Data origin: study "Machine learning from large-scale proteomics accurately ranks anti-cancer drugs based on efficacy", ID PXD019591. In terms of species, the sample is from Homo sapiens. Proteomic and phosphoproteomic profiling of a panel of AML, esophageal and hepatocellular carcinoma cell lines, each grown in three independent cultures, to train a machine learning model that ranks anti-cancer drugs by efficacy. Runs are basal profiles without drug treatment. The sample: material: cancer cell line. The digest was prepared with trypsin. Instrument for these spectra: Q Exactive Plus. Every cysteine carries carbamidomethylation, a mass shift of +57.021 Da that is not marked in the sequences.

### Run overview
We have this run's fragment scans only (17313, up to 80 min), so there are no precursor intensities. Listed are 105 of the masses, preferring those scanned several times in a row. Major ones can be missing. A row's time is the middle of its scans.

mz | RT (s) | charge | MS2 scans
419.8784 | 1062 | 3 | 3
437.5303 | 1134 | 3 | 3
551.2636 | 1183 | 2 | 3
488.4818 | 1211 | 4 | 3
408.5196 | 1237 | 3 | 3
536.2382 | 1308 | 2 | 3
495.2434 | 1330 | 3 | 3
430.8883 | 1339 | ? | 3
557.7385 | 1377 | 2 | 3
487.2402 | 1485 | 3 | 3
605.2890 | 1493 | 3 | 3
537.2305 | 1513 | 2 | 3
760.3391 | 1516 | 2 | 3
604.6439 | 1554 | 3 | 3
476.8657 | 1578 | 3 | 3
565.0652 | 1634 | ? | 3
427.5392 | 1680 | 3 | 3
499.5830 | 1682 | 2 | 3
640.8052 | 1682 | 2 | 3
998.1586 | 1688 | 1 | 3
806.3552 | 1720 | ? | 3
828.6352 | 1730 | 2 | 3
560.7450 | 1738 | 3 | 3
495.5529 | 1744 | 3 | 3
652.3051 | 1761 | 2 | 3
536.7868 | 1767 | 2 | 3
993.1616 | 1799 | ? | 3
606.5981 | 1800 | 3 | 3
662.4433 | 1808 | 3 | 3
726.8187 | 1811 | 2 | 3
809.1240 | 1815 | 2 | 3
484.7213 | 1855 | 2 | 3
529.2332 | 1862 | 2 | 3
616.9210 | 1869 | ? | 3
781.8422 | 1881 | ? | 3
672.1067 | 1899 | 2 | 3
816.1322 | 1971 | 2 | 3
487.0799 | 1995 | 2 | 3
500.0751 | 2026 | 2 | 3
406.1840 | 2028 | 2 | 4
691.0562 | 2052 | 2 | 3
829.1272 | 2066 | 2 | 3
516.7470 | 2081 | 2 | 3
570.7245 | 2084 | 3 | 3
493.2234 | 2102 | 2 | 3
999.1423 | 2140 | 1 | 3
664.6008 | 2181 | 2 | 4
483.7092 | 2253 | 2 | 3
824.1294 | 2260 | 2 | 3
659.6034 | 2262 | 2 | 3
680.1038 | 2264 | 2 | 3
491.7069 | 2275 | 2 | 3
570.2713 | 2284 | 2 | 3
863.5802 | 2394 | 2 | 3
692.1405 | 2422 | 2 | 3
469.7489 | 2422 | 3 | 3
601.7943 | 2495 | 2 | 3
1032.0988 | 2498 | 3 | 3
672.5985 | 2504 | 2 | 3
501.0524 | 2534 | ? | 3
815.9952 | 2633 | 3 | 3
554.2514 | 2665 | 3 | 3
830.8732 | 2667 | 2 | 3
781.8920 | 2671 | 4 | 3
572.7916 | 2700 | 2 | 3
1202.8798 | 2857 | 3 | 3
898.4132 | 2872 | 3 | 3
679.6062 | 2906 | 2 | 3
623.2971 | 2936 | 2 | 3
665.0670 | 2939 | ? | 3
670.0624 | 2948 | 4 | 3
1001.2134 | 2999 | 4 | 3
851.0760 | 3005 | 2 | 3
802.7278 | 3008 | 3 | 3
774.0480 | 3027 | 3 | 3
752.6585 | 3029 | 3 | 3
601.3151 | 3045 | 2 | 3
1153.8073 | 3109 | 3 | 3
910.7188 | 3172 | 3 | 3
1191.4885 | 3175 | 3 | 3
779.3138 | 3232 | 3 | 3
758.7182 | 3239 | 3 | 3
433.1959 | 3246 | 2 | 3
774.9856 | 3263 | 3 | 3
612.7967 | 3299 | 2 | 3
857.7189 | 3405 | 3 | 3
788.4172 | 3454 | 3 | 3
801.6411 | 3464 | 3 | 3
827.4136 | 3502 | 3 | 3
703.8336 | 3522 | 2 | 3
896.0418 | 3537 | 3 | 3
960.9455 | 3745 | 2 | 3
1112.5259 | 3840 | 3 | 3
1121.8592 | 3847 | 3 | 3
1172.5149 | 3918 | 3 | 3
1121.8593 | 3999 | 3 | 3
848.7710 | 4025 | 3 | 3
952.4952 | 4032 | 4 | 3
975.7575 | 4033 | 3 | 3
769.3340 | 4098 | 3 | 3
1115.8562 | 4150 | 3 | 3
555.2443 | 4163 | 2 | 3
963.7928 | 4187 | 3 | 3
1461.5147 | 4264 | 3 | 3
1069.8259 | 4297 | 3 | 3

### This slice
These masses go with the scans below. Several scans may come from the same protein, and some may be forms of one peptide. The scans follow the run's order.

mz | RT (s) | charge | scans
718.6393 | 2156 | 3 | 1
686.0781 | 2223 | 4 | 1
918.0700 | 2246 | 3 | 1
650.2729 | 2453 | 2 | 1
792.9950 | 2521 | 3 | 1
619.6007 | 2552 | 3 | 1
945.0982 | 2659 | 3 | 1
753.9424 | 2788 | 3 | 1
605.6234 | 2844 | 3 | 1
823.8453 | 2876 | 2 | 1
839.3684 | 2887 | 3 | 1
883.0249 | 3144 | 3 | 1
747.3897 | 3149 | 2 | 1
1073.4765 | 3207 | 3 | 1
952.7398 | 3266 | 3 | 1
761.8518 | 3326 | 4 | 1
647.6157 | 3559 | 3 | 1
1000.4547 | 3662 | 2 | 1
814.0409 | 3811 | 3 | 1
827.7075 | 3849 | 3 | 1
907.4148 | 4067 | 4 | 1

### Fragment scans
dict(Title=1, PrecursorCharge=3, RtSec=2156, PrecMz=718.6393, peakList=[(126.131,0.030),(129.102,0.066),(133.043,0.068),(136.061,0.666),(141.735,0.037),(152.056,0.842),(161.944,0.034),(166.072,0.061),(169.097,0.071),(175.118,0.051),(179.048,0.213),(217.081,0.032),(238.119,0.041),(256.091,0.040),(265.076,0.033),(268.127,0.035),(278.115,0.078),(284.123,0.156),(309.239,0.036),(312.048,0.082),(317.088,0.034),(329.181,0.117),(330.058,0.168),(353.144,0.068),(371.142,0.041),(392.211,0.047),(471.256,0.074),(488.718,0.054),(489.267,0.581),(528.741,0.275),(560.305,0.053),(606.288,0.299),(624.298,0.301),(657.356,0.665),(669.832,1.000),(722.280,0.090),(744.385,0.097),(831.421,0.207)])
Rank 1: ESIS[Phospho]PQPADSACSSPAPSTGK (fairly confident, 85%)
Explained peaks:
m/z 392.211: y4+
m/z 489.267: y5+
m/z 560.305: y6+
m/z 657.356: y7+
m/z 329.181: y7++
m/z 744.385: y8+
m/z 831.421: y9+
m/z 217.081: b2+
m/z 722.280: b6+
m/z 129.102: y1-H2O+
m/z 471.256: y5-H2O+
m/z 624.298: b6-H3PO4+
m/z 284.123: internal PAD
m/z 133.043: imm C(cam)

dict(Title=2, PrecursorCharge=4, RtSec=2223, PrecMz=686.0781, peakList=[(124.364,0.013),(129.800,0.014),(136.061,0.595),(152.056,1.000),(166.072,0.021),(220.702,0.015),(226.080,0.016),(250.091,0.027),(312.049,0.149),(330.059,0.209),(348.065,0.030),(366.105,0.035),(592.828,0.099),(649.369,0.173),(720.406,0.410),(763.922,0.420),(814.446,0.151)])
Rank 1: PTS[Phospho]PFSTDSNTSAALSQSQRPRPTK (leaning, 65%); else PT[Phospho]SPFSTDSNTSAALSQSQRPRPTK (doubtful, 20%)
Explained peaks for the leading candidate:
m/z 592.828: y10++
m/z 649.369: y11++
m/z 720.406: y13++
m/z 763.922: y14++
m/z 814.446: y15++
m/z 366.105: b3+

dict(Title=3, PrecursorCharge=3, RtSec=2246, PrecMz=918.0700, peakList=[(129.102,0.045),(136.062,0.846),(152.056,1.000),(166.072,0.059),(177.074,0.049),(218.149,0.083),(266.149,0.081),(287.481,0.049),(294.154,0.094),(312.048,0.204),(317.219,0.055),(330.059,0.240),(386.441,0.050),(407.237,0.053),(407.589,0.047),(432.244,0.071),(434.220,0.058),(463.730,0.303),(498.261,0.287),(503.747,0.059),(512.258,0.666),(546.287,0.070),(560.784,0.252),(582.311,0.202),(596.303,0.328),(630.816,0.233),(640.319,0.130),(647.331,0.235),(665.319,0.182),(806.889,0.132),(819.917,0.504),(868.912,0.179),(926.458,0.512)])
Rank 1: GVHIHQAGGS[Phospho]PPASS[Phospho]TSSSSLTNDVAK (doubtful, 30%); else GVHIHQAGGS[Phospho]PPAS[Phospho]STSSSSLTNDVAK (doubtful, 10%); else GVHIHQAGGS[Phospho]PPASSTSS[Phospho]SSLTNDVAK (doubtful, 10%); else GVHIHQAGGS[Phospho]PPASSTSSSS[Phospho]LTNDVAK (doubtful, 10%)
Explained peaks for the leading candidate:
m/z 218.149: y2+
m/z 317.219: y3+
m/z 432.244: y4+
m/z 546.287: y5+
m/z 647.331: y6+
m/z 294.154: b3+
m/z 407.237: b4+
m/z 926.458: b10-H3PO4+
m/z 463.730: b10-H3PO4++
m/z 512.258: b11-H3PO4++
m/z 560.784: b12-H3PO4++
m/z 596.303: b13-H3PO4++
m/z 129.102: a2+
m/z 266.149: internal PPA

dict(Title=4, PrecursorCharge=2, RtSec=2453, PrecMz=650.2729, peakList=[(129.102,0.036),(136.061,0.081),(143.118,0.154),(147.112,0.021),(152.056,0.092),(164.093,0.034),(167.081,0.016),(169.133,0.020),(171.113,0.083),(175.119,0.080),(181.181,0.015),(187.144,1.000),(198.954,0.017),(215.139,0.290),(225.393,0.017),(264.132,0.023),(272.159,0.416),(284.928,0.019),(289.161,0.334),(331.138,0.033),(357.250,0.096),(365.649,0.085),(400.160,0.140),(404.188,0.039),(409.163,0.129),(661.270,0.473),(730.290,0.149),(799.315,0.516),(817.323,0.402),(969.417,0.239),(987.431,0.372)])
Rank 1: TLGLSS[Phospho]PCDNR (confident, 99%)
Explained peaks:
m/z 175.119: y1+
m/z 289.161: y2+
m/z 404.188: y3+
m/z 661.270: y5+
m/z 331.138: y5++
m/z 215.139: b2+
m/z 272.159: b3+
m/z 730.290: y6-H3PO4+
m/z 365.649: y6-H3PO4++
m/z 817.323: y7-H3PO4+
m/z 409.163: y7-H3PO4++
m/z 987.431: y9-H3PO4+
m/z 187.144: a2+
m/z 143.118: internal LG-CO
m/z 171.113: internal LG

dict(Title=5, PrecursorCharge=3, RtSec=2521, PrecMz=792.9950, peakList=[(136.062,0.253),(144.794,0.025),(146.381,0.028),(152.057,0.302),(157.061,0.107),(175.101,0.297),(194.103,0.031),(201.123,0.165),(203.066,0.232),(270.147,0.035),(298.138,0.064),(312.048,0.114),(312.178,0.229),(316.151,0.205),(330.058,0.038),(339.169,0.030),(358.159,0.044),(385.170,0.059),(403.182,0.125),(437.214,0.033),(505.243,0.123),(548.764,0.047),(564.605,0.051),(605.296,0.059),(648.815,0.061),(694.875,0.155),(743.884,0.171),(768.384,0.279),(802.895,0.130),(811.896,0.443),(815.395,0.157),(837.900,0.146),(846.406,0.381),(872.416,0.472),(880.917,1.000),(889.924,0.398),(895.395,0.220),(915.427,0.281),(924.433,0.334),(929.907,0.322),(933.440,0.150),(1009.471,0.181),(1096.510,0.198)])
Rank 1: SDLSSS[Phospho]SGS[Phospho]LSLSHGSSSLEHR (leaning, 70%); else SDLSSS[Phospho]S[Phospho]GSLSLSHGSSSLEHR (doubtful, 10%); else SDLSSSS[Phospho]GS[Phospho]LSLSHGSSSLEHR (doubtful, 10%)
Explained peaks for the leading candidate:
m/z 312.178: y2+
m/z 815.395: y7+
m/z 872.416: y8+
m/z 1009.471: y9+
m/z 505.243: y9++
m/z 1096.510: y10+
m/z 548.764: y10++
m/z 605.296: y11++
m/z 648.815: y12++
m/z 203.066: b2+
m/z 316.151: b3+
m/z 403.182: b4+
m/z 768.384: y15-H3PO4++
m/z 811.896: y16-H3PO4++
m/z 895.395: y17-H3PO4++
m/z 298.138: b3-H2O+
m/z 385.170: b4-H2O+

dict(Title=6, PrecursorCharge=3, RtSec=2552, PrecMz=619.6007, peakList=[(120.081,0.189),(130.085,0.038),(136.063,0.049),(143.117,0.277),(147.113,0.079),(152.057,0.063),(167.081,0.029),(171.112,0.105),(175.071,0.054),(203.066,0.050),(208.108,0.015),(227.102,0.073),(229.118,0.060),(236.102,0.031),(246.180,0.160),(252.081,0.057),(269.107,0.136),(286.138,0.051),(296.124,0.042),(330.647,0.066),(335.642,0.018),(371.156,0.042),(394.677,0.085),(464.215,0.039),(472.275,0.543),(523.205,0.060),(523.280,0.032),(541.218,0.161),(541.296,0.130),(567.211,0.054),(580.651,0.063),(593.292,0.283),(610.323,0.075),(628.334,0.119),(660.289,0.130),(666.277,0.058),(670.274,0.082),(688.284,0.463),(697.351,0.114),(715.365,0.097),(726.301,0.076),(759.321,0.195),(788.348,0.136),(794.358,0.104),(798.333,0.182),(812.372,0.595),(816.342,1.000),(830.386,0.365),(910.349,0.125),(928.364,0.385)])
Rank 1: MHGGTGFAGIDSSS[Phospho]PEVK (fairly confident, 95%); else MHGGTGFAGIDSS[Phospho]SPEVK (doubtful, 5%)
Explained peaks for the leading candidate:
m/z 147.113: y1+
m/z 246.180: y2+
m/z 472.275: y4+
m/z 726.301: y6+
m/z 928.364: y8+
m/z 269.107: b2+
m/z 541.218: b6+
m/z 688.284: b7+
m/z 759.321: b8+
m/z 816.342: b9+
m/z 130.085: y1-NH3+
m/z 541.296: y5-H3PO4+
m/z 628.334: y6-H3PO4+
m/z 715.365: y7-H3PO4+
m/z 830.386: y8-H3PO4+
m/z 910.349: y8-H2O+
m/z 523.205: b6-H2O+
m/z 670.274: b7-H2O+
m/z 335.642: b7-H2O++
m/z 371.156: b8-H2O++
m/z 798.333: b9-H2O+
m/z 660.289: a7+
m/z 788.348: a9+
m/z 143.117: internal GI-CO
m/z 171.112: internal GI
m/z 175.071: internal SS
m/z 203.066: internal DS
m/z 227.102: internal PE
m/z 229.118: internal ID
m/z 286.138: internal GID
m/z 120.081: imm F

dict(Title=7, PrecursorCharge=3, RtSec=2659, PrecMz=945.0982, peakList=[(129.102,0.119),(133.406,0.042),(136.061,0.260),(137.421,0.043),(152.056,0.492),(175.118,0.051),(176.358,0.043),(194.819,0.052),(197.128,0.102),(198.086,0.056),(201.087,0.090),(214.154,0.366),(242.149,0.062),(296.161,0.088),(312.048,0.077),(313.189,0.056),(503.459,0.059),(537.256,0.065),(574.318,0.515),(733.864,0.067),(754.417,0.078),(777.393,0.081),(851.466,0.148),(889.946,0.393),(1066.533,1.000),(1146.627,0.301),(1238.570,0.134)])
Rank 1: QIAESANSSS[Phospho]PQSSAGGKPAMSYASALR (tentative, 40%); else QIAES[Phospho]ANSSSPQSSAGGKPAMSYASALR (doubtful, 20%); else QIAESANS[Phospho]SSPQSSAGGKPAMSYASALR (doubtful, 15%); else QIAESANSS[Phospho]SPQSSAGGKPAMSYASALR (doubtful, 10%)
Explained peaks for the leading candidate:
m/z 175.118: y1+
m/z 1066.533: y10+
m/z 733.864: y15++
m/z 777.393: y16++
m/z 889.946: y18++
m/z 242.149: b2+
m/z 313.189: b3+
m/z 296.161: b3-NH3+
m/z 214.154: a2+
m/z 201.087: internal AE

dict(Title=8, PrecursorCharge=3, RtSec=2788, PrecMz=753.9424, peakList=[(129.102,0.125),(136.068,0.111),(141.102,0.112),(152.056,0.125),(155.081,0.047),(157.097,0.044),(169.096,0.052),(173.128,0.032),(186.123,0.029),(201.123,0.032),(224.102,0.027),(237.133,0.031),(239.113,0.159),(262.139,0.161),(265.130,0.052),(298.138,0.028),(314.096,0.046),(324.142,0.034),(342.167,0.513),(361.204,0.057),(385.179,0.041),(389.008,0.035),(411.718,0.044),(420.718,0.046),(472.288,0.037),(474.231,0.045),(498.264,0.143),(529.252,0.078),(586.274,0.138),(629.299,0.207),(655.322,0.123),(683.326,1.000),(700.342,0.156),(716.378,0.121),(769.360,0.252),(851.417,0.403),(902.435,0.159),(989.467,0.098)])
Rank 1: S[Phospho]EDEDSLEEAGS[Phospho]PAPGPCPR (leaning, 65%); else SEDEDS[Phospho]LEEAGS[Phospho]PAPGPCPR (doubtful, 20%)
Explained peaks for the leading candidate:
m/z 529.252: y4+
m/z 265.130: y4++
m/z 586.274: y5+
m/z 683.326: y6+
m/z 342.167: y6++
m/z 851.417: y8+
m/z 314.096: b3-H3PO4+
m/z 141.102: internal PA-CO
m/z 155.081: internal PG
m/z 169.096: internal PA
m/z 173.128: internal SL-CO
m/z 201.123: internal SL

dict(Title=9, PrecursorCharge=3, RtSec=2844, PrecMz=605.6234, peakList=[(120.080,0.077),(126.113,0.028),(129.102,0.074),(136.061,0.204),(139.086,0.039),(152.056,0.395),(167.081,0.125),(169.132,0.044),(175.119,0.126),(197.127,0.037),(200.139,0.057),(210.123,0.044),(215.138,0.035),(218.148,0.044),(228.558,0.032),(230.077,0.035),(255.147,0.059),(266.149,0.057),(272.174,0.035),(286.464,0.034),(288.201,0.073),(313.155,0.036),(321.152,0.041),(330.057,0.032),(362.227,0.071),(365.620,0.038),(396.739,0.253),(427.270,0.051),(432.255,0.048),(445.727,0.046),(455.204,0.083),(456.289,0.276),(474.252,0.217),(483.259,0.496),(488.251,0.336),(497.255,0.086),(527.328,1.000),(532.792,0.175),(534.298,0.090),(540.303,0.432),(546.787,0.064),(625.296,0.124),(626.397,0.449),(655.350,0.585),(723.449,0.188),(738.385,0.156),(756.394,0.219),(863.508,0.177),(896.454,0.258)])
Rank 1: RQGLAETAS[Phospho]PVAVS[Phospho]LR (confident, 99%)
Explained peaks:
m/z 175.119: y1+
m/z 288.201: y2+
m/z 455.204: y3+
m/z 625.296: y5+
m/z 313.155: y5++
m/z 655.350: b6+
m/z 756.394: b7+
m/z 456.289: y4-H3PO4+
m/z 527.328: y5-H3PO4+
m/z 626.397: y6-H3PO4+
m/z 723.449: y7-H3PO4+
m/z 362.227: y7-H3PO4++
m/z 445.727: y8-H3PO4++
m/z 255.147: b5-NH3++
m/z 738.385: b7-H2O+
m/z 896.454: b9-H3PO4+
m/z 497.255: b10-H3PO4++
m/z 546.787: b11-H3PO4++
m/z 169.132: internal PV-CO
m/z 197.127: internal PV

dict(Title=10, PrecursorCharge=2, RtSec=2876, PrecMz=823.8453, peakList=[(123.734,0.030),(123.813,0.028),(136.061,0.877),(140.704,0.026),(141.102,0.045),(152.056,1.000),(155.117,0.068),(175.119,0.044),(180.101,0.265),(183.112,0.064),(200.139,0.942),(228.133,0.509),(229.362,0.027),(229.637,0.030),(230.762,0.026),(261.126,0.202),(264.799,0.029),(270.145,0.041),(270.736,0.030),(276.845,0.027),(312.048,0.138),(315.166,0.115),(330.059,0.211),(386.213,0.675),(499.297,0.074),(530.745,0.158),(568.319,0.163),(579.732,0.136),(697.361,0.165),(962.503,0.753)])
Rank 1: NISSSPS[Phospho]VES[Phospho]LPGGR (leaning, 75%); else NISSS[Phospho]PSVES[Phospho]LPGGR (doubtful, 10%); else NISS[Phospho]SPSVES[Phospho]LPGGR (doubtful, 10%)
Explained peaks for the leading candidate:
m/z 175.119: y1+
m/z 386.213: y4+
m/z 499.297: y5+
m/z 579.732: y10++
m/z 228.133: b2+
m/z 315.166: b3+
m/z 568.319: y6-H3PO4+
m/z 697.361: y7-H3PO4+
m/z 530.745: y10-H3PO4++
m/z 200.139: a2+

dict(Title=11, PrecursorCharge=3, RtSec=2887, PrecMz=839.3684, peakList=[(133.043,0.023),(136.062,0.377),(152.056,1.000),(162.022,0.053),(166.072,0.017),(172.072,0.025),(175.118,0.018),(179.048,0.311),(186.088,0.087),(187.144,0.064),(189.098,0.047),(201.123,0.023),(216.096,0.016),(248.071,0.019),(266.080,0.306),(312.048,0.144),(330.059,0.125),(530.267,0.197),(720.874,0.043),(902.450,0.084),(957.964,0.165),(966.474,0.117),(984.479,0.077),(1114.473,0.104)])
Rank 1: unassigned

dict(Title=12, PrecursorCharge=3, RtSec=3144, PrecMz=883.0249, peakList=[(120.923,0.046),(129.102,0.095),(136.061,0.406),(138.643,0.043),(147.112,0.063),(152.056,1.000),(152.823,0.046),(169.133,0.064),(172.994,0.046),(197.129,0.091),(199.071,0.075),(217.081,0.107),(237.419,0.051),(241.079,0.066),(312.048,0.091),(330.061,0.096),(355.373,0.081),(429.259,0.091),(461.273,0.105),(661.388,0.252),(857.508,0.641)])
Rank 1: SDISDQEEDEES[Phospho]EGCPVSINLSK (doubtful, 25%); else S[Phospho]DISDQEEDEESEGCPVSINLSK (doubtful, 15%); else SDIS[Phospho]DQEEDEESEGCPVSINLSK (doubtful, 15%)
Explained peaks for the leading candidate:
m/z 147.112: y1+
m/z 461.273: y4+
m/z 661.388: y6+
m/z 857.508: y8+
m/z 429.259: y8++
m/z 129.102: y1-H2O+

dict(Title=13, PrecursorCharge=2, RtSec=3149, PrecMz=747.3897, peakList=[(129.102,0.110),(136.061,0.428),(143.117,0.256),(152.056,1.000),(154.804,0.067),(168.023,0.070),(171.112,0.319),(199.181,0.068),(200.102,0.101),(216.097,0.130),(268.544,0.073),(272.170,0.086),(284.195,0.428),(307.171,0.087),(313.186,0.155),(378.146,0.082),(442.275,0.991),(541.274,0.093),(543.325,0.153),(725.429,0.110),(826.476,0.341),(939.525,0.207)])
Rank 1: AVLASQTS[Phospho]LTPLGR (leaning, 75%); else AVLASQT[Phospho]SLTPLGR (doubtful, 10%)
Explained peaks for the leading candidate:
m/z 442.275: y4+
m/z 543.325: y5+
m/z 171.112: b2+
m/z 284.195: b3+
m/z 725.429: y7-H3PO4+
m/z 826.476: y8-H3PO4+
m/z 143.117: a2+
m/z 216.097: internal SQ

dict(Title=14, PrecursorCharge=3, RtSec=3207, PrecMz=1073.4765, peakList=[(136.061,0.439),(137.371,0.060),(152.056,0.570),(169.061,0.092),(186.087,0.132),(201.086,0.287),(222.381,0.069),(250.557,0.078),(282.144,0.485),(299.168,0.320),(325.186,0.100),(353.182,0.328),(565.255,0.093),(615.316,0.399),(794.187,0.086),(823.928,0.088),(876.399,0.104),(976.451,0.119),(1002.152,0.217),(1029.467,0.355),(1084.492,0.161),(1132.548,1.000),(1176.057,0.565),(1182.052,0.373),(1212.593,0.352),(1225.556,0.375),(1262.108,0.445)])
Rank 1: QGLAETASPVAVSLRSDGS[Phospho]ENLCT[Phospho]PQQSR (doubtful, 10%); else QGLAETASPVAVSLRS[Phospho]DGSENLCT[Phospho]PQQSR (doubtful, 10%); else QGLAETASPVAVS[Phospho]LRSDGSENLCT[Phospho]PQQSR (doubtful, 5%); else QGLAETASPVAVSLRS[Phospho]DGS[Phospho]ENLCTPQQSR (doubtful, 5%)
Explained peaks for the leading candidate:
m/z 615.316: y5+
m/z 186.087: b2+
m/z 299.168: b3+
m/z 1182.052: y21-H3PO4++
m/z 1225.556: y22-H3PO4++
m/z 169.061: b2-NH3+
m/z 282.144: b3-NH3+
m/z 353.182: b4-NH3+

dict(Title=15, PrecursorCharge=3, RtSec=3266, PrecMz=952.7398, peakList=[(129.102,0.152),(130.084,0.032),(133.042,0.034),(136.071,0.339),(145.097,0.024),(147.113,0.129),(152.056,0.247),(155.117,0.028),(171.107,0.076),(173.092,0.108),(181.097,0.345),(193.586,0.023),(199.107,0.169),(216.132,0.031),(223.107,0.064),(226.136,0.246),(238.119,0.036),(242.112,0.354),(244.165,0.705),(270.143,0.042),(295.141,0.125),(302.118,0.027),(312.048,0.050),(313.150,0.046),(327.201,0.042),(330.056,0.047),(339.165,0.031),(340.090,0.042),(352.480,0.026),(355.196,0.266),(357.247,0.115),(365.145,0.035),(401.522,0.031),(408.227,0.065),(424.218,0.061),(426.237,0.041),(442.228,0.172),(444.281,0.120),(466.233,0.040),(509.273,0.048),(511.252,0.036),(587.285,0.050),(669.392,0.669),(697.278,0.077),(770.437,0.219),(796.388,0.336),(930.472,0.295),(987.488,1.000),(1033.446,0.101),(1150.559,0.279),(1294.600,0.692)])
Rank 1: TAS[Phospho]ISSS[Phospho]PSEGTPTVGSYGCTPQSLPK (doubtful, 35%); else TAS[Phospho]ISSSPSEGT[Phospho]PTVGSYGCTPQSLPK (doubtful, 30%); else TAS[Phospho]ISSSPS[Phospho]EGTPTVGSYGCTPQSLPK (doubtful, 5%); else TAS[Phospho]ISS[Phospho]SPSEGTPTVGSYGCTPQSLPK (doubtful, 5%)
Explained peaks for the leading candidate:
m/z 147.113: y1+
m/z 244.165: y2+
m/z 357.247: y3+
m/z 444.281: y4+
m/z 669.392: y6+
m/z 770.437: y7+
m/z 930.472: y8+
m/z 987.488: y9+
m/z 1150.559: y10+
m/z 1294.600: y12+
m/z 796.388: y15++
m/z 173.092: b2+
m/z 340.090: b3+
m/z 129.102: y1-H2O+
m/z 130.084: y1-NH3+
m/z 242.112: b3-H3PO4+
m/z 355.196: b4-H3PO4+
m/z 442.228: b5-H3PO4+
m/z 145.097: a2+
m/z 181.097: internal TP-H2O
m/z 199.107: internal TP
m/z 295.141: internal PQS-H2O
m/z 313.150: internal PQS
m/z 365.145: internal GSYG
m/z 426.237: internal PQSL
m/z 133.042: imm C(cam)

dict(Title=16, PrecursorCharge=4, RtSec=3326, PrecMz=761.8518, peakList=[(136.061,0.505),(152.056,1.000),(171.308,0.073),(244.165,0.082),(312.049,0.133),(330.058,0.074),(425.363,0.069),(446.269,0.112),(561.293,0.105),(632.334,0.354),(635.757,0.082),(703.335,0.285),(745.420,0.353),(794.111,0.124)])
Rank 1: LSSSKENLDAS[Phospho]KEN[Deamidated]GAGQICELADALSR (tentative, 50%); else LSSSKEN[Deamidated]LDAS[Phospho]KENGAGQICELADALSR (doubtful, 5%)
Explained peaks for the leading candidate:
m/z 446.269: y4+
m/z 561.293: y5+
m/z 745.420: y7+
m/z 632.334: b6+

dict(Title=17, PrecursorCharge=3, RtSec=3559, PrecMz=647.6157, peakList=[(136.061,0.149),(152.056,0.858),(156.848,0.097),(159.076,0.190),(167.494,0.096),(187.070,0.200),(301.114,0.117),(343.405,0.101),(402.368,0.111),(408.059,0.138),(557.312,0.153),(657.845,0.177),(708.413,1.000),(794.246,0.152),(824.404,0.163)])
Rank 1: DANIMS[Phospho]PGS[Phospho]SLPSLHVR (doubtful, 25%); else DANIMS[Phospho]PGSS[Phospho]LPSLHVR (doubtful, 25%); else DANIMSPGS[Phospho]S[Phospho]LPSLHVR (doubtful, 5%)
Explained peaks for the leading candidate:
m/z 708.413: y6+
m/z 187.070: b2+
m/z 301.114: b3+
m/z 159.076: a2+

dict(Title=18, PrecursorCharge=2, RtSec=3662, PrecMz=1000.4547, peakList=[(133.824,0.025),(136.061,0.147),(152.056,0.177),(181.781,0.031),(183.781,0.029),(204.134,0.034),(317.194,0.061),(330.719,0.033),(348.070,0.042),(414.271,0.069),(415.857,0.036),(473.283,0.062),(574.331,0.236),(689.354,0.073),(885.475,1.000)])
Rank 1: GLLSDS[Phospho]M[Oxidation]TDVPVDTGVAAR (doubtful, 30%); else GLLS[Phospho]DSM[Oxidation]TDVPVDTGVAAR (doubtful, 30%); else GLLSDSM[Oxidation]T[Phospho]DVPVDTGVAAR (doubtful, 25%)
Explained peaks for the leading candidate:
m/z 317.194: y3+
m/z 473.283: y5+
m/z 574.331: y6+
m/z 689.354: y7+
m/z 885.475: y9+

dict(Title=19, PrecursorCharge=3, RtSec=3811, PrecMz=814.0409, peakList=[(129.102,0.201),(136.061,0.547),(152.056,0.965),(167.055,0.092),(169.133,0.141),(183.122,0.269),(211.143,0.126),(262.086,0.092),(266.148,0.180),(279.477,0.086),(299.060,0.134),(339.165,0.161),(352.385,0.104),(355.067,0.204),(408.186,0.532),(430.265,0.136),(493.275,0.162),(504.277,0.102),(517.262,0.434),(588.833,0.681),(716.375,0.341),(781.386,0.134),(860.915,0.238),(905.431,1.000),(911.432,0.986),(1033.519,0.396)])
Rank 1: [Gln->pyro-Glu]-QVQS[Phospho]LTCEVDALKGTNESLER (fairly confident, 90%)
Explained peaks:
m/z 504.277: y4+
m/z 905.431: y8+
m/z 1033.519: y9+
m/z 517.262: y9++
m/z 716.375: y13++
m/z 860.915: y15++
m/z 911.432: y16++
m/z 339.165: b3+
m/z 408.186: b4-H3PO4+
m/z 781.386: prec-H3PO4+++
m/z 262.086: internal TC

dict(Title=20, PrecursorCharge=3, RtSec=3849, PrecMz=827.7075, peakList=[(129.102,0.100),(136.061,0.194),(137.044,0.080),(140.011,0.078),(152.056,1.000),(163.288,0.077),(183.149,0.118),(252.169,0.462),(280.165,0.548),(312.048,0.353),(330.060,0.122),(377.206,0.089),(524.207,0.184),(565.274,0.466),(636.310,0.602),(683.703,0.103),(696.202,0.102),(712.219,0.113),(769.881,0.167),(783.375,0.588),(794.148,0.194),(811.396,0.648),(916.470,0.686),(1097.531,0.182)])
Rank 1: SSS[Phospho]PIPLT[Phospho]PSKEGSAVFAGFEGR (tentative, 55%); else S[Phospho]SSPIPLT[Phospho]PSKEGSAVFAGFEGR (doubtful, 15%); else SS[Phospho]SPIPLT[Phospho]PSKEGSAVFAGFEGR (doubtful, 15%)
Explained peaks for the leading candidate:
m/z 565.274: y5+
m/z 636.310: y6+
m/z 783.375: y7+
m/z 1097.531: y11+
m/z 769.881: y15++
m/z 811.396: y16-H3PO4++
m/z 916.470: y18-H3PO4++

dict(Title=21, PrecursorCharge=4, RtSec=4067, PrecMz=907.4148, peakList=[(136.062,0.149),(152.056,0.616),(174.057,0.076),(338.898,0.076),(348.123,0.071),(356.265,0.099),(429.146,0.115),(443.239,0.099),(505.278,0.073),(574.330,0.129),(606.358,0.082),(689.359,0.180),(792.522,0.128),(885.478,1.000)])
Rank 1: [Acetyl]-MDSAGQDINLNS[Phospho]PNKGLLSDSM[Oxidation]TDVPVDTGVAAR (doubtful, 25%); else [Acetyl]-MDS[Phospho]AGQDINLNSPNKGLLSDSM[Oxidation]TDVPVDTGVAAR (doubtful, 10%); else [Acetyl]-MDSAGQDINLNSPNKGLLSDS[Phospho]M[Oxidation]TDVPVDTGVAAR (doubtful, 5%); else [Acetyl]-MDSAGQDINLNSPNKGLLS[Phospho]DSM[Oxidation]TDVPVDTGVAAR (doubtful, 5%)
Explained peaks for the leading candidate:
m/z 574.330: y6+
m/z 689.359: y7+
m/z 885.478: y9+
m/z 443.239: y9++
m/z 174.057: b1+
m/z 429.146: b4-H2O+
m/z 348.123: a3+

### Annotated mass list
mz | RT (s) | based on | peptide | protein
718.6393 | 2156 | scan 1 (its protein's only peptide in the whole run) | ESIS[Phospho]PQPADSACSSPAPSTGK | SENP6 (rests on one peptide)
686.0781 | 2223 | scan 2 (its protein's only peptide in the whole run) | PTS[Phospho]PFSTDSNTSAALSQSQRPRPTK (site uncertain) | ROBO2 (rests on one peptide)
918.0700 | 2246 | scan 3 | GVHIHQAGGS[Phospho]PPASS[Phospho]TSSSSLTNDVAK (only a guess) | RPTOR, if the peptide is right
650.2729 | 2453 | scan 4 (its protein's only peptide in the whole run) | TLGLSS[Phospho]PCDNR | DUSP6 (rests on one peptide)
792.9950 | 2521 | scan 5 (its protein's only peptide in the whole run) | SDLSSS[Phospho]SGS[Phospho]LSLSHGSSSLEHR (site uncertain) | ARHGEF10 (rests on one peptide)
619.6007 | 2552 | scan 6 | MHGGTGFAGIDSSS[Phospho]PEVK (site uncertain) | PCBP1
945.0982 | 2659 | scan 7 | QIAESANSSS[Phospho]PQSSAGGKPAMSYASALR (site uncertain) | HELZ
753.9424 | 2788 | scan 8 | S[Phospho]EDEDSLEEAGS[Phospho]PAPGPCPR (site uncertain) | KLHDC4
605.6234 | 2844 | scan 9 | RQGLAETAS[Phospho]PVAVS[Phospho]LR | PCM1
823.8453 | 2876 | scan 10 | NISSSPS[Phospho]VES[Phospho]LPGGR (site uncertain) | TBC1D5
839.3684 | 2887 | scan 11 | unlabelled | -
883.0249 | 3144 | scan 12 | SDISDQEEDEES[Phospho]EGCPVSINLSK (only a guess) | PCM1, if the peptide is right
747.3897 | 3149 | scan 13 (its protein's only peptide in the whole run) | AVLASQTS[Phospho]LTPLGR (site uncertain) | STXBP4 (rests on one peptide)
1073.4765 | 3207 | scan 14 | QGLAETASPVAVSLRSDGS[Phospho]ENLCT[Phospho]PQQSR (only a guess) | PCM1, if the peptide is right
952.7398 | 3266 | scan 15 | TAS[Phospho]ISSS[Phospho]PSEGTPTVGSYGCTPQSLPK (only a guess) | LARP1, if the peptide is right
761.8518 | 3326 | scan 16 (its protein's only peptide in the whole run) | LSSSKENLDAS[Phospho]KEN[Deamidated]GAGQICELADALSR (only a guess) | USP32, if the peptide is right (rests on one peptide)
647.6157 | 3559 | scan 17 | DANIMS[Phospho]PGS[Phospho]SLPSLHVR (only a guess) | APC, if the peptide is right
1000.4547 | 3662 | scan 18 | GLLSDS[Phospho]M[Oxidation]TDVPVDTGVAAR (site uncertain) | TPD52L2
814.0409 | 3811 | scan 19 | [Gln->pyro-Glu]-QVQS[Phospho]LTCEVDALKGTNESLER | VIM
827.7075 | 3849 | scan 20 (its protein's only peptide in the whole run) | SSS[Phospho]PIPLT[Phospho]PSKEGSAVFAGFEGR (site uncertain) | MSL3 (rests on one peptide)
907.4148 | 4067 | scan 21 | [Acetyl]-MDSAGQDINLNS[Phospho]PNKGLLSDSM[Oxidation]TDVPVDTGVAAR (only a guess) | TPD52L2, if the peptide is right